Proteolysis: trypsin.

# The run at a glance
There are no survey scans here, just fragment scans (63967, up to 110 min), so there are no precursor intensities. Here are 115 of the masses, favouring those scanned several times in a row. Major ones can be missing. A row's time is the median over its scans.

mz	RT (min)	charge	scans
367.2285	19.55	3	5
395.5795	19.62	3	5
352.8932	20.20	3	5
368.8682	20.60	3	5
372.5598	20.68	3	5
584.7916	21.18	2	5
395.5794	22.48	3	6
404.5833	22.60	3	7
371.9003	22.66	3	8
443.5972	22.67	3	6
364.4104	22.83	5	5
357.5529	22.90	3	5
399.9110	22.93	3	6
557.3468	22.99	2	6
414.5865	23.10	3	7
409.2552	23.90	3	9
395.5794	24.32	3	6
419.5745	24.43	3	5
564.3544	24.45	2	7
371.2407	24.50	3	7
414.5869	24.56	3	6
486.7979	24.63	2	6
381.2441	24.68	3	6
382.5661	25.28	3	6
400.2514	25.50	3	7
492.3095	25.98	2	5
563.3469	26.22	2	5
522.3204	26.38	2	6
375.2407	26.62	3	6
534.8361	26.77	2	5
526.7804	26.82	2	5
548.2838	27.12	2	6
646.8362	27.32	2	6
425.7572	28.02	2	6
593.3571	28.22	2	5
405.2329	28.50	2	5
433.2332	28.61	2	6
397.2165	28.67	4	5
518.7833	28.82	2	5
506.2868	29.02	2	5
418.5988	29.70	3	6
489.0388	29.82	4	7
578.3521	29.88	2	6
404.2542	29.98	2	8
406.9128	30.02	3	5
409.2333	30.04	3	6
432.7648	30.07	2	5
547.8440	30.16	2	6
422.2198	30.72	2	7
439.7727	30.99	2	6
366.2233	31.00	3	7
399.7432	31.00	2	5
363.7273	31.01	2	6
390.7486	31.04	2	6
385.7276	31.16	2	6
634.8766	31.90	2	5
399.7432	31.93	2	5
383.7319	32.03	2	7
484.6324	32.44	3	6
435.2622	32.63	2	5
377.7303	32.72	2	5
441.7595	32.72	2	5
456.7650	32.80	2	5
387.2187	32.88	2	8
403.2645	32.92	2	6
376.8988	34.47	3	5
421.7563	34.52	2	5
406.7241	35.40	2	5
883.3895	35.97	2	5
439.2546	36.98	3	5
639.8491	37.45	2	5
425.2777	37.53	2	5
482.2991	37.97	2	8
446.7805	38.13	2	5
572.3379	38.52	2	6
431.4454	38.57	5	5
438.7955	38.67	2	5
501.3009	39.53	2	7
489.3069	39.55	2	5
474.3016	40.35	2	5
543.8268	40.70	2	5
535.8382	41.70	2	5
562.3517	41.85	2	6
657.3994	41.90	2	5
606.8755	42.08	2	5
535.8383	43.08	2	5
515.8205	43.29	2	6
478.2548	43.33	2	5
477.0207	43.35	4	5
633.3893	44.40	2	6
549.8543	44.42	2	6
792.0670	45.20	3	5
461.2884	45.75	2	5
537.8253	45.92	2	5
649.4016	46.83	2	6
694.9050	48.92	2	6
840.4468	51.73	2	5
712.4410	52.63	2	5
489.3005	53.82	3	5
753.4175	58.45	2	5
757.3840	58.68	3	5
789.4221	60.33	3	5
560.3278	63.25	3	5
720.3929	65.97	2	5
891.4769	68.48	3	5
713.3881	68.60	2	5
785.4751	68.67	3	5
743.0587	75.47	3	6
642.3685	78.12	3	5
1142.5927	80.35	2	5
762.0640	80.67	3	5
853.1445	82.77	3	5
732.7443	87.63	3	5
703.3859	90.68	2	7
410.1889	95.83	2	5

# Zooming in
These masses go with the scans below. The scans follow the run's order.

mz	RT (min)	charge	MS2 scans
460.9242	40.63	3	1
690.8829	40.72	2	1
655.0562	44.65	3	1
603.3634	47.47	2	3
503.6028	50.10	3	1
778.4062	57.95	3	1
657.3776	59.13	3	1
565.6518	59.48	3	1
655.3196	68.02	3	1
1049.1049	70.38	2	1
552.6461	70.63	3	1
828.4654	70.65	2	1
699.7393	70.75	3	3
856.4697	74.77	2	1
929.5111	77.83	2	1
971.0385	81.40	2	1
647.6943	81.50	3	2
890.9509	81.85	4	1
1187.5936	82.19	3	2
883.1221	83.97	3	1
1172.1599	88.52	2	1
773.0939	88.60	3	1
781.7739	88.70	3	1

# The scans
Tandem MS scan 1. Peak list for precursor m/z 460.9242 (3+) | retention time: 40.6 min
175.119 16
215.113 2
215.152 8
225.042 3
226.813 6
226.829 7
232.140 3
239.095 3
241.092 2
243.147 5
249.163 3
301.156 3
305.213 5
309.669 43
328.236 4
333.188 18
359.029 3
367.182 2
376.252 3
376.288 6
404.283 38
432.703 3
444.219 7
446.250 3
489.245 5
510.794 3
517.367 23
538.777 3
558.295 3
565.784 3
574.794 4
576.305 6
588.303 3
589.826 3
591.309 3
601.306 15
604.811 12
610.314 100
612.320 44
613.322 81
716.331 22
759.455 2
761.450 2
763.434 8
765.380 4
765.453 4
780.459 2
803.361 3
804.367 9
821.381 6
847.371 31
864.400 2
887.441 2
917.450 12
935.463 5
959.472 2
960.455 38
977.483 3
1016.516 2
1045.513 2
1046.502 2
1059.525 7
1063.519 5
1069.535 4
Best match: (tmtpro)-VIMDRETGR [confident, 99%]
Annotation:
175.119 16 y1
215.113 2 y2-NH3
215.152 8 ?
225.042 3 ?
226.813 6 ?
226.829 7 ?
232.140 3 y2
239.095 3 ?
241.092 2 ?
243.147 5 ?
249.163 3 ?
301.156 3 y5-NH3^2+
305.213 5 cleaved tag
309.669 43 y5^2+
328.236 4 ?
333.188 18 y3
359.029 3 ?
367.182 2 y6^2+
376.252 3 ?
376.288 6 a1
404.283 38 b1
432.703 3 y7^2+
444.219 7 y4-H2O
446.250 3 ?
489.245 5 y8^2+
510.794 3 ?
517.367 23 b2
538.777 3 ?
558.295 3 ?
565.784 3 ?
574.794 4 ?
576.305 6 ?
588.303 3 ?
589.826 3 ?
591.309 3 ?
601.306 15 y5-NH3
604.811 12 ?
610.314 100 ?
612.320 44 ?
613.322 81 ?
716.331 22 y6-NH3
759.455 2 ?
761.450 2 ?
763.434 8 b4
765.380 4 ?
765.453 4 ?
780.459 2 ?
803.361 3 ?
804.367 9 ?
821.381 6 ?
847.371 31 y7-NH3
864.400 2 y7
887.441 2 ?
917.450 12 ?
935.463 5 ?
959.472 2 y8-H2O
960.455 38 y8-NH3
977.483 3 y8
1016.516 2 ?
1045.513 2 ?
1046.502 2 ?
1059.525 7 ?
1063.519 5 ?
1069.535 4 ?

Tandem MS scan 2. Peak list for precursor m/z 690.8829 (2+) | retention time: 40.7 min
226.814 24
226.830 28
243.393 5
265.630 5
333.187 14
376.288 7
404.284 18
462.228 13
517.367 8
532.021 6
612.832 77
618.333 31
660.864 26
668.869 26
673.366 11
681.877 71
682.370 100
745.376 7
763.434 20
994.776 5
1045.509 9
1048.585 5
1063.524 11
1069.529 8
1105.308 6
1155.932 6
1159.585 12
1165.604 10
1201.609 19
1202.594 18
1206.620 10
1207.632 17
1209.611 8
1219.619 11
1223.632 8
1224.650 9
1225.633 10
Same neutral mass as scan 1, in a different charge state and at about the same time. Recurring here: scan 1's b1, b2, b4 and y3.
Best match: (tmtpro)-VIMDRETGR [confident, 99%]
Annotation:
226.814 24 ?
226.830 28 ?
243.393 5 ?
265.630 5 ?
333.187 14 y3
376.288 7 a1
404.284 18 b1
462.228 13 y4
517.367 8 b2
532.021 6 ?
612.832 77 ?
618.333 31 y5
660.864 26 ?
668.869 26 ?
673.366 11 ?
681.877 71 precursor-H2O^2+
682.370 100 precursor-NH3^2+
745.376 7 ?
763.434 20 b4
994.776 5 ?
1045.509 9 ?
1048.585 5 b6
1063.524 11 ?
1069.529 8 ?
1105.308 6 ?
1155.932 6 ?
1159.585 12 ?
1165.604 10 ?
1201.609 19 ?
1202.594 18 ?
1206.620 10 ?
1207.632 17 ?
1209.611 8 ?
1219.619 11 ?
1223.632 8 ?
1224.650 9 ?
1225.633 10 ?

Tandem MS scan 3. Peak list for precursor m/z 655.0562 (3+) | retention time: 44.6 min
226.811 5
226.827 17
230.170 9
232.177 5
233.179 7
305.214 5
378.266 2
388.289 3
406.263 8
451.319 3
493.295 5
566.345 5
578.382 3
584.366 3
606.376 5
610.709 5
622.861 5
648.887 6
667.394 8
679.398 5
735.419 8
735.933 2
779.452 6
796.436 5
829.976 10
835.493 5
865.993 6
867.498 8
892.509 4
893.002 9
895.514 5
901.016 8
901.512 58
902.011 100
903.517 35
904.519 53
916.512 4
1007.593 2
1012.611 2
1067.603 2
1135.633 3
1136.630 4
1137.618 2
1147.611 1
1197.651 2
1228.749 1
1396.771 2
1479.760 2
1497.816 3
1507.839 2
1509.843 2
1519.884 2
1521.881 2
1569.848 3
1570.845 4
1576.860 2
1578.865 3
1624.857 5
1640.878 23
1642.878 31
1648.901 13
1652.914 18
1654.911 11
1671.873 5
Best match: (tmtpro)-TSIEK(tmtpro)ETK(tmtpro)D [probable, 90%]
Annotation:
226.811 5 ?
226.827 17 ?
230.170 9 ?
232.177 5 ?
233.179 7 ?
305.214 5 cleaved tag
378.266 2 a1
388.289 3 ?
406.263 8 b1
451.319 3 ?
493.295 5 b2
566.345 5 y2
578.382 3 a3
584.366 3 b5^2+
606.376 5 b3
610.709 5 ?
622.861 5 ?
648.887 6 b6^2+
667.394 8 y3
679.398 5 y6^2+
735.419 8 b4
735.933 2 y7^2+
779.452 6 y8^2+
796.436 5 y4
829.976 10 ?
835.493 5 ?
865.993 6 ?
867.498 8 ?
892.509 4 ?
893.002 9 ?
895.514 5 ?
901.016 8 ?
901.512 58 ?
902.011 100 ?
903.517 35 ?
904.519 53 ?
916.512 4 ?
1007.593 2 ?
1012.611 2 ?
1067.603 2 ?
1135.633 3 ?
1136.630 4 ?
1137.618 2 ?
1147.611 1 ?
1197.651 2 ?
1228.749 1 y5
1396.771 2 ?
1479.760 2 ?
1497.816 3 ?
1507.839 2 ?
1509.843 2 ?
1519.884 2 ?
1521.881 2 ?
1569.848 3 ?
1570.845 4 ?
1576.860 2 ?
1578.865 3 ?
1624.857 5 ?
1640.878 23 ?
1642.878 31 ?
1648.901 13 ?
1652.914 18 ?
1654.911 11 ?
1671.873 5 ?

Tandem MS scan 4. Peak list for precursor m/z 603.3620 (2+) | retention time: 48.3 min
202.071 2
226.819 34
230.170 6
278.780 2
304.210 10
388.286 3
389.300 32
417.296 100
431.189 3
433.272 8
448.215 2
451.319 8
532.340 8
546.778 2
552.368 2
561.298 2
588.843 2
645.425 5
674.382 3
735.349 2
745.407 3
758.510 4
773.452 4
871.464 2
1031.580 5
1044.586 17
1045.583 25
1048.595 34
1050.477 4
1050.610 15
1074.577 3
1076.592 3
Best match: (tmtpro)-QVILASDR [probable, 90%]
Annotation:
202.071 2 ?
226.819 34 ?
230.170 6 ?
278.780 2 ?
304.210 10 ?
388.286 3 ?
389.300 32 ?
417.296 100 ?
431.189 3 y4-NH3
433.272 8 b1
448.215 2 y4
451.319 8 ?
532.340 8 b2
546.778 2 ?
552.368 2 ?
561.298 2 y5
588.843 2 ?
645.425 5 b3
674.382 3 y6
735.349 2 ?
745.407 3 ?
758.510 4 b4
773.452 4 y7
871.464 2 ?
1031.580 5 ?
1044.586 17 ?
1045.583 25 ?
1048.595 34 ?
1050.477 4 ?
1050.610 15 ?
1074.577 3 ?
1076.592 3 ?

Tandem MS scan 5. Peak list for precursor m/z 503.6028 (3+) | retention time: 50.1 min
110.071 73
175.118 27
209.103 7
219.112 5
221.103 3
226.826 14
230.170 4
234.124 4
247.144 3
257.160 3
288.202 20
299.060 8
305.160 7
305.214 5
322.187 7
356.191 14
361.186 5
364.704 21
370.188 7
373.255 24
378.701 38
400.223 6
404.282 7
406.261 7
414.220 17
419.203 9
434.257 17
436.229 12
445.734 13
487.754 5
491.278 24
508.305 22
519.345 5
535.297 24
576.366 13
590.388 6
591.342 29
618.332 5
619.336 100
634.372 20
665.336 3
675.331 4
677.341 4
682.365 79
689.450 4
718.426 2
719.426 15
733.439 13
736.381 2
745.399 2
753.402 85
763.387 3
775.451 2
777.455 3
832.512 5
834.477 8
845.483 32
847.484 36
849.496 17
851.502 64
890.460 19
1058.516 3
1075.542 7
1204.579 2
Best match: (tmtpro)-EGQHAFVNFR [confident, 99%]
Annotation:
110.071 73 Imm-H
175.118 27 y1
209.103 7 internal HA
219.112 5 internal AF
221.103 3 ?
226.826 14 ?
230.170 4 ?
234.124 4 ?
247.144 3 internal FV
257.160 3 ?
288.202 20 ?
299.060 8 ?
305.160 7 y2-NH3
305.214 5 cleaved tag
322.187 7 y2
356.191 14 ?
361.186 5 internal FVN
364.704 21 ?
370.188 7 b4-NH3^2+
373.255 24 ?
378.701 38 b4^2+
400.223 6 ?
404.282 7 ?
406.261 7 a1
414.220 17 b5^2+
419.203 9 y3-NH3
434.257 17 b1
436.229 12 y3
445.734 13 y7^2+
487.754 5 b6^2+
491.278 24 b2
508.305 22 ?
519.345 5 ?
535.297 24 y4
576.366 13 ?
590.388 6 ?
591.342 29 a3
618.332 5 ?
619.336 100 b3
634.372 20 ?
665.336 3 y5-NH3
675.331 4 ?
677.341 4 ?
682.365 79 y5
689.450 4 ?
718.426 2 ?
719.426 15 ?
733.439 13 ?
736.381 2 y6-NH3
745.399 2 ?
753.402 85 y6
763.387 3 ?
775.451 2 ?
777.455 3 ?
832.512 5 ?
834.477 8 ?
845.483 32 ?
847.484 36 ?
849.496 17 ?
851.502 64 ?
890.460 19 y7
1058.516 3 y9-NH3
1075.542 7 y9
1204.579 2 ?

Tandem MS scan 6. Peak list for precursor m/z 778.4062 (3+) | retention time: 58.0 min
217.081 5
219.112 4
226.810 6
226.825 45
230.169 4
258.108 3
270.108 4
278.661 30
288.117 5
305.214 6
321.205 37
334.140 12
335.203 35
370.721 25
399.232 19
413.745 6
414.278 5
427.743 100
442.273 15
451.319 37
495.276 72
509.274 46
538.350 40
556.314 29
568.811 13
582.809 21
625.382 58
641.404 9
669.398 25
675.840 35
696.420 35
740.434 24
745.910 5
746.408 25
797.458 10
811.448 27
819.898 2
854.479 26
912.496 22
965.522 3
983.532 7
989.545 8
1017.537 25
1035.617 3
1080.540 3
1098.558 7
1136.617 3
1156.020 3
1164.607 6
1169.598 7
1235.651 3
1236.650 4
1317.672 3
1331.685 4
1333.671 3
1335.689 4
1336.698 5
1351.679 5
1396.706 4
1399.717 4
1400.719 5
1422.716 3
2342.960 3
Best match: (tmtpro)-HNIAGGYFADATDASSK(tmtpro) [confident, 99%]
Annotation:
217.081 5 internal TD
219.112 4 internal FA
226.810 6 ?
226.825 45 ?
230.169 4 ?
258.108 3 internal ADA
270.108 4 internal DAT-H2O
278.661 30 b2^2+
288.117 5 internal DAT
305.214 6 cleaved tag
321.205 37 ?
334.140 12 internal FAD
335.203 35 b3^2+
370.721 25 b4^2+
399.232 19 b5^2+
413.745 6 ?
414.278 5 a1
427.743 100 b6^2+
442.273 15 b1
451.319 37 y1
495.276 72 ?
509.274 46 b7^2+
538.350 40 y2
556.314 29 b2
568.811 13 ?
582.809 21 b8^2+
625.382 58 y3
641.404 9 a3
669.398 25 b3
675.840 35 b10^2+
696.420 35 y4
740.434 24 b4
745.910 5 ?
746.408 25 ?
797.458 10 b5
811.448 27 y5
819.898 2 ?
854.479 26 b6
912.496 22 y6
965.522 3 y7-H2O
983.532 7 y7
989.545 8 a7
1017.537 25 b7
1035.617 3 ?
1080.540 3 y8-H2O
1098.558 7 y8
1136.617 3 a8
1156.020 3 ?
1164.607 6 b8
1169.598 7 y9
1235.651 3 b9
1236.650 4 b9 iso1
1317.672 3 ?
1331.685 4 ?
1333.671 3 ?
1335.689 4 ?
1336.698 5 ?
1351.679 5 ?
1396.706 4 ?
1399.717 4 ?
1400.719 5 ?
1422.716 3 ?
2342.960 3 ?

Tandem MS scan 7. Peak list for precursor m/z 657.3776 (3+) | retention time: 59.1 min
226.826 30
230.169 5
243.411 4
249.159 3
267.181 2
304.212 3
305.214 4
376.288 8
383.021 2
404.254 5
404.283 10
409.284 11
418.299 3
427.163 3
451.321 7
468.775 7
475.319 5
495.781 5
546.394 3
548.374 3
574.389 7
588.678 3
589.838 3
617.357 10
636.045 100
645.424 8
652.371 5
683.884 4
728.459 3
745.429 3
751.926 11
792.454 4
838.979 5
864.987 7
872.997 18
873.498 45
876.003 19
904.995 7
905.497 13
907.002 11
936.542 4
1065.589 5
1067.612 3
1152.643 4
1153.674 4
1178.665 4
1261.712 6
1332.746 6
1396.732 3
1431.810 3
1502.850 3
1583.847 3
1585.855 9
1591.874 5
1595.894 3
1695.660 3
Best match: (tmtpro)-VAVAM(ox)IEEAEK(tmtpro)R [confident, 99%]
Annotation:
226.826 30 ?
230.169 5 ?
243.411 4 ?
249.159 3 ?
267.181 2 ?
304.212 3 y2^2+
305.214 4 cleaved tag
376.288 8 a1
383.021 2 ?
404.254 5 y4^2+
404.283 10 b1
409.284 11 ?
418.299 3 ?
427.163 3 ?
451.321 7 ?
468.775 7 y5^2+
475.319 5 b2
495.781 5 ?
546.394 3 a3
548.374 3 ?
574.389 7 b3
588.678 3 ?
589.838 3 y7^2+
617.357 10 ?
636.045 100 precursor-CH4SO^3+
645.424 8 b4
652.371 5 ?
683.884 4 ?
728.459 3 b5-CH4SO
745.429 3 ?
751.926 11 ?
792.454 4 b5
838.979 5 ?
864.987 7 ?
872.997 18 ?
873.498 45 ?
876.003 19 ?
904.995 7 ?
905.497 13 ?
907.002 11 ?
936.542 4 y5
1065.589 5 y6
1067.612 3 ?
1152.643 4 ?
1153.674 4 ?
1178.665 4 y7
1261.712 6 y8-CH4SO
1332.746 6 y9-CH4SO
1396.732 3 y9
1431.810 3 y10-CH4SO
1502.850 3 y11-CH4SO
1583.847 3 ?
1585.855 9 ?
1591.874 5 ?
1595.894 3 ?
1695.660 3 ?

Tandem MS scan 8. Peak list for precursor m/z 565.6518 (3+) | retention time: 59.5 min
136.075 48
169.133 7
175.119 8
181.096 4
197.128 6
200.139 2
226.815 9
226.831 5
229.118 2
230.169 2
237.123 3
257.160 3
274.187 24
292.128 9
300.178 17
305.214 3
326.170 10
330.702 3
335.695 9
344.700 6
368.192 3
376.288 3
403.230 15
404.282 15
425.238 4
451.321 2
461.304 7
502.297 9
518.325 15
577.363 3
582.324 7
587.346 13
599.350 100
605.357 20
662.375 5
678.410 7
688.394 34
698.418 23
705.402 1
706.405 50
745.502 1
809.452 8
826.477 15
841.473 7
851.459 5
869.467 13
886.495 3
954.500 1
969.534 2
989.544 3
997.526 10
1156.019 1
Best match: (tmtpro)-VGGSTYQVPVEVR [confident, 99%]
Annotation:
136.075 48 Imm-Y
169.133 7 internal VP-CO
175.119 8 y1
181.096 4 ?
197.128 6 internal VP
200.139 2 ?
226.815 9 ?
226.831 5 ?
229.118 2 internal VE
230.169 2 ?
237.123 3 ?
257.160 3 y2-NH3
274.187 24 y2
292.128 9 internal YQ
300.178 17 y5^2+
305.214 3 cleaved tag
326.170 10 internal PVE
330.702 3 ?
335.695 9 ?
344.700 6 ?
368.192 3 ?
376.288 3 a1
403.230 15 y3
404.282 15 b1
425.238 4 internal VPVE
451.321 2 ?
461.304 7 b2
502.297 9 y4
518.325 15 b3
577.363 3 a4
582.324 7 y5-NH3
587.346 13 b4-H2O
599.350 100 y5
605.357 20 b4
662.375 5 ?
678.410 7 a5
688.394 34 b5-H2O
698.418 23 y6
705.402 1 ?
706.405 50 b5
745.502 1 ?
809.452 8 y7-NH3
826.477 15 y7
841.473 7 a6
851.459 5 b6-H2O
869.467 13 b6
886.495 3 ?
954.500 1 ?
969.534 2 a7
989.544 3 y8
997.526 10 b7
1156.019 1 ?

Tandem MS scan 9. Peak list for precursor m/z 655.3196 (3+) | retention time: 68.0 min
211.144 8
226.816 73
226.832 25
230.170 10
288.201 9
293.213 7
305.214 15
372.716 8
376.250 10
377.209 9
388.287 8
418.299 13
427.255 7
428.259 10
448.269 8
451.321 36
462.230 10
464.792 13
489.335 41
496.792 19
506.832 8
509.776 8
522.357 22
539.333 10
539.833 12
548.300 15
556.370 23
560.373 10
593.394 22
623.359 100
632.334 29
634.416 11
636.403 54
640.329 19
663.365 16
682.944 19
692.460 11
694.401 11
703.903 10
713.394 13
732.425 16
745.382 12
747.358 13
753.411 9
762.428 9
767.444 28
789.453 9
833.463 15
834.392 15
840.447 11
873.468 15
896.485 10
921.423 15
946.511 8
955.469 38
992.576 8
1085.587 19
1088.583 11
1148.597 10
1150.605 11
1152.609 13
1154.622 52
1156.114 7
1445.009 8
Best match: (tmtpro)-ALFMEM(ox)SSN(deam)GIAESR [confident, 99%]
Annotation:
211.144 8 ?
226.816 73 ?
226.832 25 ?
230.170 10 ?
288.201 9 ?
293.213 7 ?
305.214 15 cleaved tag
372.716 8 ?
376.250 10 b1
377.209 9 ?
388.287 8 ?
418.299 13 ?
427.255 7 ?
428.259 10 ?
448.269 8 ?
451.321 36 ?
462.230 10 y4
464.792 13 ?
489.335 41 b2
496.792 19 ?
506.832 8 ?
509.776 8 ?
522.357 22 ?
539.333 10 ?
539.833 12 ?
548.300 15 ?
556.370 23 ?
560.373 10 ?
593.394 22 ?
623.359 100 ?
632.334 29 y6
634.416 11 ?
636.403 54 b3
640.329 19 ?
663.365 16 ?
682.944 19 ?
692.460 11 ?
694.401 11 ?
703.903 10 ?
713.394 13 ?
732.425 16 ?
745.382 12 ?
747.358 13 y7
753.411 9 ?
762.428 9 ?
767.444 28 b4
789.453 9 ?
833.463 15 ?
834.392 15 y8
840.447 11 ?
873.468 15 ?
896.485 10 b5
921.423 15 y9
946.511 8 ?
955.469 38 ?
992.576 8 ?
1085.587 19 ?
1088.583 11 ?
1148.597 10 ?
1150.605 11 ?
1152.609 13 ?
1154.622 52 ?
1156.114 7 ?
1445.009 8 ?

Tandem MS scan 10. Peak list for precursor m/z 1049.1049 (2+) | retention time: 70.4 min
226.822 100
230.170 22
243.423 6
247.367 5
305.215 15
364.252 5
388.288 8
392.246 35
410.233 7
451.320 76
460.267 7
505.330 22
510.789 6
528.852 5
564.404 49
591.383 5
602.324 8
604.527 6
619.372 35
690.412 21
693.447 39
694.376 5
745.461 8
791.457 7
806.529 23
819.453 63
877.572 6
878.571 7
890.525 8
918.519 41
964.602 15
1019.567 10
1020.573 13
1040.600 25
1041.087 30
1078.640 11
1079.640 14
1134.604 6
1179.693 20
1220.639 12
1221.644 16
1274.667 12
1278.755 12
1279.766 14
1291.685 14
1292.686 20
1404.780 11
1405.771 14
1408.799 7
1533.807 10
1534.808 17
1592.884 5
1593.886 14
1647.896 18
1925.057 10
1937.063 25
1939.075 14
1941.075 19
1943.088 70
Best match: (tmtpro)-SINAEVTNSAIELK(tmtpro) [confident, 99%]
Annotation:
226.822 100 ?
230.170 22 ?
243.423 6 ?
247.367 5 ?
305.215 15 cleaved tag
364.252 5 a1
388.288 8 ?
392.246 35 b1
410.233 7 ?
451.320 76 y1
460.267 7 ?
505.330 22 b2
510.789 6 ?
528.852 5 ?
564.404 49 y2
591.383 5 a3
602.324 8 ?
604.527 6 ?
619.372 35 b3
690.412 21 b4
693.447 39 y3
694.376 5 ?
745.461 8 ?
791.457 7 a5
806.529 23 y4
819.453 63 b5
877.572 6 y5
878.571 7 y5 iso1
890.525 8 a6
918.519 41 b6
964.602 15 y6
1019.567 10 b7
1020.573 13 ?
1040.600 25 precursor-NH3^2+
1041.087 30 ?
1078.640 11 y7
1079.640 14 y7 iso1
1134.604 6 ?
1179.693 20 y8
1220.639 12 b9
1221.644 16 b9 iso1
1274.667 12 b10-NH3
1278.755 12 y9
1279.766 14 y9 iso1
1291.685 14 b10
1292.686 20 b10 iso1
1404.780 11 b11
1405.771 14 ?
1408.799 7 ?
1533.807 10 b12
1534.808 17 b12 iso1
1592.884 5 y12
1593.886 14 ?
1647.896 18 ?
1925.057 10 ?
1937.063 25 ?
1939.075 14 ?
1941.075 19 ?
1943.088 70 ?

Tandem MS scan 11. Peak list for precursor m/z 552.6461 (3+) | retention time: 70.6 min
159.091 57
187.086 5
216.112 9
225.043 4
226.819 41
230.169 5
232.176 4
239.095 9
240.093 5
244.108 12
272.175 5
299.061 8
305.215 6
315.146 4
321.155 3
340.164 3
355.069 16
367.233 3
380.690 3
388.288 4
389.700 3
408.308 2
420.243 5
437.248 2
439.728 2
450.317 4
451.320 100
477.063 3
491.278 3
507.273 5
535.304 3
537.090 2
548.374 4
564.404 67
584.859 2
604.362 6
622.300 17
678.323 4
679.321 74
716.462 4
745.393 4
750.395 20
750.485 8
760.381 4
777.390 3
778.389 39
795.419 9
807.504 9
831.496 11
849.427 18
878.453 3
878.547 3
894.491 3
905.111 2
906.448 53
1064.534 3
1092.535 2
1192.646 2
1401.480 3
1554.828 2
Best match: (tmtpro)-DSDGVAGWIK(tmtpro) [confident, 99%]
Annotation:
159.091 57 Imm-W
187.086 5 ?
216.112 9 internal GW-CO
225.043 4 ?
226.819 41 ?
230.169 5 ?
232.176 4 ?
239.095 9 ?
240.093 5 ?
244.108 12 internal GW
272.175 5 ?
299.061 8 ?
305.215 6 cleaved tag
315.146 4 internal AGW
321.155 3 ?
340.164 3 ?
355.069 16 ?
367.233 3 y3-NH3^2+
380.690 3 ?
388.288 4 ?
389.700 3 ?
408.308 2 ?
420.243 5 b1
437.248 2 ?
439.728 2 ?
450.317 4 ?
451.320 100 y1
477.063 3 ?
491.278 3 ?
507.273 5 b2
535.304 3 ?
537.090 2 ?
548.374 4 ?
564.404 67 y2
584.859 2 ?
604.362 6 ?
622.300 17 b3
678.323 4 ?
679.321 74 b4
716.462 4 ?
745.393 4 ?
750.395 20 a5
750.485 8 y3
760.381 4 b5-H2O
777.390 3 ?
778.389 39 b5
795.419 9 ?
807.504 9 y4
831.496 11 ?
849.427 18 b6
878.453 3 a7
878.547 3 y5
894.491 3 ?
905.111 2 ?
906.448 53 b7
1064.534 3 a8
1092.535 2 b8
1192.646 2 ?
1401.480 3 ?
1554.828 2 ?

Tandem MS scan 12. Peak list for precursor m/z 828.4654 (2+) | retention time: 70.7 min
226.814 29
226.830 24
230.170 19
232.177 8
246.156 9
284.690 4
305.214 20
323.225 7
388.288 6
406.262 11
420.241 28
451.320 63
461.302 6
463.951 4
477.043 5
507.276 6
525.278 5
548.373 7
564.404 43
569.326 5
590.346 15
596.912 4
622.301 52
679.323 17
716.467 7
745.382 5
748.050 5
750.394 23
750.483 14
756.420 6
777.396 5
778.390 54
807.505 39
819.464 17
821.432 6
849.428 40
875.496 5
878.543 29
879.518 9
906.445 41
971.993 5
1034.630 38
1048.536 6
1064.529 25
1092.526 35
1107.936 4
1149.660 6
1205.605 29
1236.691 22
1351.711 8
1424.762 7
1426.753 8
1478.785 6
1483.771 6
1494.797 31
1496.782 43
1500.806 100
Same neutral mass as scan 11, at another charge and at about the same time. Shared peaks include scan 11's b6, b7, b8, y1, y2, y3, y4 and y5.
Best match: (tmtpro)-DSDGVAGWIK(tmtpro) [confident, 99%]
Annotation:
226.814 29 ?
226.830 24 ?
230.170 19 ?
232.177 8 ?
246.156 9 ?
284.690 4 ?
305.214 20 cleaved tag
323.225 7 ?
388.288 6 ?
406.262 11 ?
420.241 28 b1
451.320 63 y1
461.302 6 ?
463.951 4 ?
477.043 5 ?
507.276 6 b2
525.278 5 ?
548.373 7 ?
564.404 43 y2
569.326 5 ?
590.346 15 ?
596.912 4 ?
622.301 52 b3
679.323 17 b4
716.467 7 ?
745.382 5 ?
748.050 5 ?
750.394 23 a5
750.483 14 y3
756.420 6 ?
777.396 5 ?
778.390 54 b5
807.505 39 y4
819.464 17 precursor-H2O^2+
821.432 6 a6
849.428 40 b6
875.496 5 ?
878.543 29 y5
879.518 9 ?
906.445 41 b7
971.993 5 ?
1034.630 38 y7
1048.536 6 ?
1064.529 25 a8
1092.526 35 b8
1107.936 4 ?
1149.660 6 y8
1205.605 29 b9
1236.691 22 y9
1351.711 8 ?
1424.762 7 ?
1426.753 8 ?
1478.785 6 ?
1483.771 6 ?
1494.797 31 ?
1496.782 43 ?
1500.806 100 ?

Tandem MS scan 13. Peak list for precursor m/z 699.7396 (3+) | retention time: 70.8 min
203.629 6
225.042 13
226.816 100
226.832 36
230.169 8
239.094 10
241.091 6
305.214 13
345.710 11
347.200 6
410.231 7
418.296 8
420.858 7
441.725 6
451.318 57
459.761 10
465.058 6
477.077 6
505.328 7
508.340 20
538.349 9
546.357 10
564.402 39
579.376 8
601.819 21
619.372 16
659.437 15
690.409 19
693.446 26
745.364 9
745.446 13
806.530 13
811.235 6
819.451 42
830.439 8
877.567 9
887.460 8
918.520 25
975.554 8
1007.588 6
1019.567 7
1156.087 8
The same neutral mass as scan 10, in a different charge state and at about the same time. Shared peaks include that scan's b5, b6, b7, y1, y2, y3, y4 and y5.
Best match: (tmtpro)-SINAEVTNSAIELK(tmtpro) [confident, 99%]
Annotation:
203.629 6 ?
225.042 13 ?
226.816 100 ?
226.832 36 ?
230.169 8 ?
239.094 10 ?
241.091 6 ?
305.214 13 cleaved tag
345.710 11 ?
347.200 6 ?
410.231 7 ?
418.296 8 ?
420.858 7 ?
441.725 6 ?
451.318 57 y1
459.761 10 ?
465.058 6 ?
477.077 6 ?
505.328 7 b2
508.340 20 ?
538.349 9 ?
546.357 10 ?
564.402 39 y2
579.376 8 ?
601.819 21 ?
619.372 16 b3
659.437 15 ?
690.409 19 b4
693.446 26 y3
745.364 9 ?
745.446 13 ?
806.530 13 y4
811.235 6 ?
819.451 42 b5
830.439 8 ?
877.567 9 y5
887.460 8 ?
918.520 25 b6
975.554 8 ?
1007.588 6 ?
1019.567 7 b7
1156.087 8 ?

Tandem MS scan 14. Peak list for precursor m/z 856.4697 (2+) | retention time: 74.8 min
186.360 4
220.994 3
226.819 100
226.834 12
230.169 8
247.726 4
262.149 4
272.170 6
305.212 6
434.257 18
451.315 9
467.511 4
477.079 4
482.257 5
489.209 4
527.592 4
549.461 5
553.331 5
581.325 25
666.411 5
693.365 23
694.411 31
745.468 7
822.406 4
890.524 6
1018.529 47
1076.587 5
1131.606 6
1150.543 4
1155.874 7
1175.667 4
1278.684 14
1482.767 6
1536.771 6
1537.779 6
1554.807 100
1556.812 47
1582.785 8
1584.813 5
Best match: (tmtpro)-EFIPVQ(deam)GVYAAGR [confident, 99%]
Annotation:
186.360 4 ?
220.994 3 ?
226.819 100 ?
226.834 12 ?
230.169 8 ?
247.726 4 ?
262.149 4 ?
272.170 6 ?
305.212 6 cleaved tag
434.257 18 b1
451.315 9 ?
467.511 4 ?
477.079 4 ?
482.257 5 internal PVQ(deam)GV
489.209 4 ?
527.592 4 ?
549.461 5 ?
553.331 5 a2
581.325 25 b2
666.411 5 a3
693.365 23 y7
694.411 31 b3
745.468 7 ?
822.406 4 y8
890.524 6 b5
1018.529 47 y10
1076.587 5 b7
1131.606 6 y11
1150.543 4 ?
1155.874 7 ?
1175.667 4 b8
1278.684 14 y12
1482.767 6 ?
1536.771 6 ?
1537.779 6 ?
1554.807 100 ?
1556.812 47 ?
1582.785 8 ?
1584.813 5 ?

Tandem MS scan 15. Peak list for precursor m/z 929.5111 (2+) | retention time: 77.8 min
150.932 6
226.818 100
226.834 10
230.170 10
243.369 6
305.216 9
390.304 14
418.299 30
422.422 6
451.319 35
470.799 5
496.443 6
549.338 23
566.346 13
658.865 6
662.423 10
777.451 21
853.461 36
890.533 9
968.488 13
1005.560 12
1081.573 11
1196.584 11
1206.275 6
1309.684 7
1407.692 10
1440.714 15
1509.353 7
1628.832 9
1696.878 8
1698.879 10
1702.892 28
Best match: (tmtpro)-IMIDLDGTEN(deam)K(tmtpro) [confident, 99%]
Annotation:
150.932 6 ?
226.818 100 ?
226.834 10 ?
230.170 10 ?
243.369 6 ?
305.216 9 cleaved tag
390.304 14 a1
418.299 30 b1
422.422 6 ?
451.319 35 y1
470.799 5 ?
496.443 6 ?
549.338 23 b2
566.346 13 y2
658.865 6 ?
662.423 10 b3
777.451 21 b4
853.461 36 y5
890.533 9 b5
968.488 13 y6
1005.560 12 b6
1081.573 11 y7
1196.584 11 y8
1206.275 6 ?
1309.684 7 y9
1407.692 10 b10
1440.714 15 y10
1509.353 7 ?
1628.832 9 ?
1696.878 8 ?
1698.879 10 ?
1702.892 28 ?

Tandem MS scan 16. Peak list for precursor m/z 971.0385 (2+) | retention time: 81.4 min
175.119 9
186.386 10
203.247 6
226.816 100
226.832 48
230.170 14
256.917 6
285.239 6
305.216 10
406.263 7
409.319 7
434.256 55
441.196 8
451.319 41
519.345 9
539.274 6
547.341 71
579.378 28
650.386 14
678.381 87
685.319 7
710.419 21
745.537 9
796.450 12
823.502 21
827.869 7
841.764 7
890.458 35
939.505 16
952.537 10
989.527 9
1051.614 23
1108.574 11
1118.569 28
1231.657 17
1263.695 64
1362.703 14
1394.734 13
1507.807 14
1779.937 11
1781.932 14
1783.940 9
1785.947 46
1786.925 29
Best match: (tmtpro)-ELMPDVELMQK(tmtpro) [confident, 99%]
Annotation:
175.119 9 ?
186.386 10 ?
203.247 6 ?
226.816 100 ?
226.832 48 ?
230.170 14 ?
256.917 6 ?
285.239 6 ?
305.216 10 cleaved tag
406.263 7 a1
409.319 7 ?
434.256 55 b1
441.196 8 internal PDVE
451.319 41 y1
519.345 9 a2
539.274 6 ?
547.341 71 b2
579.378 28 y2
650.386 14 a3
678.381 87 b3
685.319 7 internal PDVELM
710.419 21 y3
745.537 9 ?
796.450 12 ?
823.502 21 y4
827.869 7 ?
841.764 7 ?
890.458 35 b5
939.505 16 ?
952.537 10 y5
989.527 9 b6
1051.614 23 y6
1108.574 11 ?
1118.569 28 b7
1231.657 17 b8
1263.695 64 y8
1362.703 14 b9
1394.734 13 y9
1507.807 14 y10
1779.937 11 ?
1781.932 14 ?
1783.940 9 ?
1785.947 46 ?
1786.925 29 ?

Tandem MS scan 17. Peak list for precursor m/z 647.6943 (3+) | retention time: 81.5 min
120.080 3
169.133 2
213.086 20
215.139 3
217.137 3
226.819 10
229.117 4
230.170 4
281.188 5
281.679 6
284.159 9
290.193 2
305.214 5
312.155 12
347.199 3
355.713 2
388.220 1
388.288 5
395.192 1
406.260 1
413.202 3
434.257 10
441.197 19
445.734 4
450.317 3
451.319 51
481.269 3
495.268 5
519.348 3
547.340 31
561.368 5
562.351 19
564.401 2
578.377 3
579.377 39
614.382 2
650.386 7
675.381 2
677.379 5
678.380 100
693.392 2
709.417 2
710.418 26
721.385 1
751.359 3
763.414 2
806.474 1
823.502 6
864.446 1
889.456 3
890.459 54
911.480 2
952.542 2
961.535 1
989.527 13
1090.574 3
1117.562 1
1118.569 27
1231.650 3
The same neutral mass as scan 16, at another charge and at about the same time. The peaks in common include that scan's b6, b7, b8, y1, y2, y3, y4 and y5.
Best match: (tmtpro)-ELMPDVELMQK(tmtpro) [confident, 99%]
Annotation:
120.080 3 ?
169.133 2 ?
213.086 20 internal PD
215.139 3 ?
217.137 3 ?
226.819 10 ?
229.117 4 internal VE
230.170 4 ?
281.188 5 ?
281.679 6 y2-NH3^2+
284.159 9 ?
290.193 2 y2^2+
305.214 5 cleaved tag
312.155 12 internal PDV
347.199 3 y3-NH3^2+
355.713 2 y3^2+
388.220 1 ?
388.288 5 ?
395.192 1 ?
406.260 1 a1
413.202 3 ?
434.257 10 b1
441.197 19 internal PDVE
445.734 4 ?
450.317 3 ?
451.319 51 y1
481.269 3 ?
495.268 5 ?
519.348 3 a2
547.340 31 b2
561.368 5 y2-H2O
562.351 19 y2-NH3
564.401 2 ?
578.377 3 ?
579.377 39 y2
614.382 2 ?
650.386 7 a3
675.381 2 ?
677.379 5 ?
678.380 100 b3
693.392 2 y3-NH3
709.417 2 ?
710.418 26 y3
721.385 1 ?
751.359 3 ?
763.414 2 ?
806.474 1 y4-NH3
823.502 6 y4
864.446 1 ?
889.456 3 ?
890.459 54 b5
911.480 2 ?
952.542 2 y5
961.535 1 a6
989.527 13 b6
1090.574 3 a7
1117.562 1 ?
1118.569 27 b7
1231.650 3 b8

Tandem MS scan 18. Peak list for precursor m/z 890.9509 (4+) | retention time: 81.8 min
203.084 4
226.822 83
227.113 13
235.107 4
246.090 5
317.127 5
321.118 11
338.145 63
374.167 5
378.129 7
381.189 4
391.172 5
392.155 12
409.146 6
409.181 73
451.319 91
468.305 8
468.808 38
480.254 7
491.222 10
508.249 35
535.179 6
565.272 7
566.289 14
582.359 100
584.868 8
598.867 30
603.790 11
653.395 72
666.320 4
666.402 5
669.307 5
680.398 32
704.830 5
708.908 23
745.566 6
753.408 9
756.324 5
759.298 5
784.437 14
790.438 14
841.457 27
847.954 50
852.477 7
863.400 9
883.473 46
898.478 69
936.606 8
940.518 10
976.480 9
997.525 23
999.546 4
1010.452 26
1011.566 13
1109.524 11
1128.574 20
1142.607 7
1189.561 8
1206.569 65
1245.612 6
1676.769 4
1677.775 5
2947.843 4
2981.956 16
Best match: (tmtpro)-K(tmtpro)AQPYYGYDALDFDVPVGTNGDIYDR [confident, 99%]
Annotation:
203.084 4 ?
226.822 83 ?
227.113 13 ?
235.107 4 ?
246.090 5 ?
317.127 5 ?
321.118 11 ?
338.145 63 ?
374.167 5 ?
378.129 7 internal DFD
381.189 4 ?
391.172 5 ?
392.155 12 ?
409.146 6 ?
409.181 73 ?
451.319 91 ?
468.305 8 ?
468.808 38 b3^2+
480.254 7 ?
491.222 10 ?
508.249 35 ?
535.179 6 ?
565.272 7 ?
566.289 14 y4
582.359 100 ?
584.868 8 ?
598.867 30 b5^2+
603.790 11 y11^2+
653.395 72 ?
666.320 4 ?
666.402 5 ?
669.307 5 ?
680.398 32 b6^2+
704.830 5 ?
708.908 23 b7^2+
745.566 6 ?
753.408 9 ?
756.324 5 ?
759.298 5 internal PYYGYD
784.437 14 ?
790.438 14 b8^2+
841.457 27 ?
847.954 50 b9^2+
852.477 7 ?
863.400 9 ?
883.473 46 b10^2+
898.478 69 ?
936.606 8 b3
940.518 10 ?
976.480 9 ?
997.525 23 b12^2+
999.546 4 ?
1010.452 26 y9
1011.566 13 ?
1109.524 11 y10
1128.574 20 b14^2+
1142.607 7 ?
1189.561 8 ?
1206.569 65 y11
1245.612 6 ?
1676.769 4 ?
1677.775 5 ?
2947.843 4 ?
2981.956 16 ?

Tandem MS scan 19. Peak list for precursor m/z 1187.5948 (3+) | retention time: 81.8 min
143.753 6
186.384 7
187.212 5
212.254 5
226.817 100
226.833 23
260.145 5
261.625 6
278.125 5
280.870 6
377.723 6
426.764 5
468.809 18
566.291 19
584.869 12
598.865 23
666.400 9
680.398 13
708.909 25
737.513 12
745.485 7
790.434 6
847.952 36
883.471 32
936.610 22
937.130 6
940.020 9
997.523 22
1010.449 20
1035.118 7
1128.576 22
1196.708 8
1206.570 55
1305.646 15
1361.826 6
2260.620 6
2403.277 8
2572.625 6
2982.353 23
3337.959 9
The same neutral mass as scan 18, at another charge and at about the same time. Recurring here: that scan's b8^2+, b9^2+, b10^2+, b12^2+, b14^2+, y4, y9 and y11.
Best match: (tmtpro)-K(tmtpro)AQPYYGYDALDFDVPVGTNGDIYDR [confident, 99%]
Annotation:
143.753 6 ?
186.384 7 ?
187.212 5 ?
212.254 5 ?
226.817 100 ?
226.833 23 ?
260.145 5 ?
261.625 6 ?
278.125 5 ?
280.870 6 ?
377.723 6 ?
426.764 5 ?
468.809 18 b3^2+
566.291 19 y4
584.869 12 ?
598.865 23 b5^2+
666.400 9 ?
680.398 13 b6^2+
708.909 25 b7^2+
737.513 12 b1
745.485 7 ?
790.434 6 b8^2+
847.952 36 b9^2+
883.471 32 b10^2+
936.610 22 b3
937.130 6 ?
940.020 9 b11^2+
997.523 22 b12^2+
1010.449 20 y9
1035.118 7 ?
1128.576 22 b14^2+
1196.708 8 ?
1206.570 55 y11
1305.646 15 y12
1361.826 6 ?
2260.620 6 ?
2403.277 8 ?
2572.625 6 ?
2982.353 23 ?
3337.959 9 ?

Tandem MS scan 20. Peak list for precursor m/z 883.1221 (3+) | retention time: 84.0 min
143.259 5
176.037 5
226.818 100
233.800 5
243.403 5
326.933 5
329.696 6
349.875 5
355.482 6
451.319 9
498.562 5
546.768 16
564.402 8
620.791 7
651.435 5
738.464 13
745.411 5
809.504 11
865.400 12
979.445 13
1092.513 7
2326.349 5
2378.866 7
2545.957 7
Best match: (tmtpro)-DGAGMENLM(ox)AQVSDVASSLK(tmtpro) [probable, 90%]
Annotation:
143.259 5 ?
176.037 5 ?
226.818 100 ?
233.800 5 ?
243.403 5 ?
326.933 5 ?
329.696 6 ?
349.875 5 ?
355.482 6 ?
451.319 9 y1
498.562 5 ?
546.768 16 ?
564.402 8 y2
620.791 7 ?
651.435 5 y3
738.464 13 y4
745.411 5 ?
809.504 11 y5
865.400 12 b6
979.445 13 b7
1092.513 7 ?
2326.349 5 ?
2378.866 7 ?
2545.957 7 ?

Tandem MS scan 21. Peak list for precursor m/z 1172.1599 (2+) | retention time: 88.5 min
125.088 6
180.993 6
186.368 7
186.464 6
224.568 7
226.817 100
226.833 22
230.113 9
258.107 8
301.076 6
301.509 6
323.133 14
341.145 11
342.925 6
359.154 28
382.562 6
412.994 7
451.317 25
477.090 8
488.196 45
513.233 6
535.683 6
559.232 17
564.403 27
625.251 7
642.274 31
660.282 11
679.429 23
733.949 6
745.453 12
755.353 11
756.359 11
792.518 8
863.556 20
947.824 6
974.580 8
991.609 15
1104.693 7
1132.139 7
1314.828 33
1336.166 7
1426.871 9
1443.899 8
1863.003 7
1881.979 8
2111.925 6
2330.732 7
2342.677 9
Best match: (ac)-STQEATLQQPLLQAIDLK(tmtpro) [confident, 99%]
Annotation:
125.088 6 ?
180.993 6 ?
186.368 7 ?
186.464 6 ?
224.568 7 ?
226.817 100 ?
226.833 22 ?
230.113 9 internal TQ
258.107 8 internal QE
301.076 6 ?
301.509 6 ?
323.133 14 ?
341.145 11 b3-H2O
342.925 6 ?
359.154 28 b3
382.562 6 ?
412.994 7 ?
451.317 25 y1
477.090 8 ?
488.196 45 b4
513.233 6 ?
535.683 6 ?
559.232 17 b5
564.403 27 y2
625.251 7 ?
642.274 31 b6-H2O
660.282 11 b6
679.429 23 y3
733.949 6 ?
745.453 12 ?
755.353 11 b7-H2O
756.359 11 ?
792.518 8 y4
863.556 20 y5
947.824 6 ?
974.580 8 y6-NH3
991.609 15 y6
1104.693 7 y7
1132.139 7 ?
1314.828 33 y9
1336.166 7 ?
1426.871 9 ?
1443.899 8 ?
1863.003 7 ?
1881.979 8 ?
2111.925 6 ?
2330.732 7 ?
2342.677 9 ?

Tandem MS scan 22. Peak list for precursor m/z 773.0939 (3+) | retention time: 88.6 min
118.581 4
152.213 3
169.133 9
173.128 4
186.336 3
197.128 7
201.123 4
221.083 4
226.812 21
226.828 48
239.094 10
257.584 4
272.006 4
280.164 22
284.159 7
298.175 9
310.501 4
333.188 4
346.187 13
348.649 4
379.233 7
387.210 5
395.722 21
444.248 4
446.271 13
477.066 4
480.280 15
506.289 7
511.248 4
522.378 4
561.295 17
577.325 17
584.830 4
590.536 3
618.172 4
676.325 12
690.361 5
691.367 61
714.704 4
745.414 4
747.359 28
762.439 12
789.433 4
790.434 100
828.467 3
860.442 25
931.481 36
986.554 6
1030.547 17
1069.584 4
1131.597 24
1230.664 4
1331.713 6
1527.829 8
Best match: (tmtpro)-SNANVPVTVTVALADDLTGR [confident, 99%]
Annotation:
118.581 4 ?
152.213 3 ?
169.133 9 internal VP-CO
173.128 4 internal VT-CO
186.336 3 ?
197.128 7 internal VP
201.123 4 internal VT
221.083 4 ?
226.812 21 ?
226.828 48 ?
239.094 10 ?
257.584 4 ?
272.006 4 ?
280.164 22 internal PVT-H2O
284.159 7 ?
298.175 9 internal PVT
310.501 4 ?
333.188 4 y3
346.187 13 ?
348.649 4 ?
379.233 7 ?
387.210 5 ?
395.722 21 ?
444.248 4 ?
446.271 13 y4
477.066 4 ?
480.280 15 ?
506.289 7 b2
511.248 4 ?
522.378 4 ?
561.295 17 y5
577.325 17 b3
584.830 4 ?
590.536 3 ?
618.172 4 ?
676.325 12 y6
690.361 5 ?
691.367 61 b4
714.704 4 ?
745.414 4 ?
747.359 28 y7
762.439 12 a5
789.433 4 ?
790.434 100 b5
828.467 3 ?
860.442 25 y8
931.481 36 y9
986.554 6 b7
1030.547 17 y10
1069.584 4 b8-H2O
1131.597 24 y11
1230.664 4 y12
1331.713 6 y13
1527.829 8 y15

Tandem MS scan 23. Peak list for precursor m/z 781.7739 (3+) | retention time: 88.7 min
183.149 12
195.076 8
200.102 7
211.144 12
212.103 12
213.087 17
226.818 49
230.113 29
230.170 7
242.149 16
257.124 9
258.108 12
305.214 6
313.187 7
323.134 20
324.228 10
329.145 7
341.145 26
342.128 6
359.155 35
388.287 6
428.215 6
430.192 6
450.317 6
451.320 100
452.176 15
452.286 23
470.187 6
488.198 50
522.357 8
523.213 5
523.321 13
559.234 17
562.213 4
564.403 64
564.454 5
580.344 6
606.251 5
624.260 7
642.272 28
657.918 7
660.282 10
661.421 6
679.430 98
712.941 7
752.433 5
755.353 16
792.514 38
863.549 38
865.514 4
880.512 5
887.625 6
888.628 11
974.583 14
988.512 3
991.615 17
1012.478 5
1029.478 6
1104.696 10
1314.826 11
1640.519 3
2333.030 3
The same neutral mass as scan 21, at another charge and at about the same time. The peaks in common include scan 21's y1, y2, y3, y4, y5, y6, y7 and y9.
Best match: (ac)-STQEATLQQPLLQAIDLK(tmtpro) [confident, 99%]
Annotation:
183.149 12 internal PL-CO
195.076 8 ?
200.102 7 internal QA
211.144 12 internal PL
212.103 12 internal TQ-H2O
213.087 17 b2-H2O
226.818 49 ?
230.113 29 internal TQ
230.170 7 ?
242.149 16 internal LQ
257.124 9 internal QQ
258.108 12 internal QE
305.214 6 cleaved tag
313.187 7 internal LQA
323.134 20 ?
324.228 10 internal PLL
329.145 7 internal QEA
341.145 26 b3-H2O
342.128 6 b3-NH3
359.155 35 b3
388.287 6 ?
428.215 6 internal QAID
430.192 6 internal TQEA
450.317 6 ?
451.320 100 y1
452.176 15 ?
452.286 23 internal QPLL
470.187 6 b4-H2O
488.198 50 b4
522.357 8 ?
523.213 5 ?
523.321 13 internal PLLQA
559.234 17 b5
562.213 4 ?
564.403 64 y2
564.454 5 ?
580.344 6 ?
606.251 5 ?
624.260 7 ?
642.272 28 b6-H2O
657.918 7 y9^2+
660.282 10 b6
661.421 6 y3-H2O
679.430 98 y3
712.941 7 y10-H2O^2+
752.433 5 ?
755.353 16 b7-H2O
792.514 38 y4
863.549 38 y5
865.514 4 ?
880.512 5 ?
887.625 6 ?
888.628 11 ?
974.583 14 y6-NH3
988.512 3 ?
991.615 17 y6
1012.478 5 ?
1029.478 6 b9
1104.696 10 y7
1314.826 11 y9
1640.519 3 ?
2333.030 3 ?

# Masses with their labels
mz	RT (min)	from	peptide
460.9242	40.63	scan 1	(tmtpro)-VIMDRETGR
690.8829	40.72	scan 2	(tmtpro)-VIMDRETGR
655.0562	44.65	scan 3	(tmtpro)-TSIEK(tmtpro)ETK(tmtpro)D
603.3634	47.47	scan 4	(tmtpro)-QVILASDR
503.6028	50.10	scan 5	(tmtpro)-EGQHAFVNFR
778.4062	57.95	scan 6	(tmtpro)-HNIAGGYFADATDASSK(tmtpro)
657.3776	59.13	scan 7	(tmtpro)-VAVAM(ox)IEEAEK(tmtpro)R
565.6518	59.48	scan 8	(tmtpro)-VGGSTYQVPVEVR
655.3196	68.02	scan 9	(tmtpro)-ALFMEM(ox)SSN(deam)GIAESR
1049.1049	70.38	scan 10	(tmtpro)-SINAEVTNSAIELK(tmtpro)
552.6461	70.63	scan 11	(tmtpro)-DSDGVAGWIK(tmtpro)
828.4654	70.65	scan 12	(tmtpro)-DSDGVAGWIK(tmtpro)
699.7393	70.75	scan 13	(tmtpro)-SINAEVTNSAIELK(tmtpro)
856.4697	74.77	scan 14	(tmtpro)-EFIPVQ(deam)GVYAAGR
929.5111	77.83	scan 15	(tmtpro)-IMIDLDGTEN(deam)K(tmtpro)
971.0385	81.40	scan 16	(tmtpro)-ELMPDVELMQK(tmtpro)
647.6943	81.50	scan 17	(tmtpro)-ELMPDVELMQK(tmtpro)
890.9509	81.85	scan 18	(tmtpro)-K(tmtpro)AQPYYGYDALDFDVPVGTNGDIYDR
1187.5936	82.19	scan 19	(tmtpro)-K(tmtpro)AQPYYGYDALDFDVPVGTNGDIYDR
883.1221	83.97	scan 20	(tmtpro)-DGAGMENLM(ox)AQVSDVASSLK(tmtpro)
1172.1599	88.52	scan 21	(ac)-STQEATLQQPLLQAIDLK(tmtpro)
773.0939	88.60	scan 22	(tmtpro)-SNANVPVTVTVALADDLTGR
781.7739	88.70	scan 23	(ac)-STQEATLQQPLLQAIDLK(tmtpro)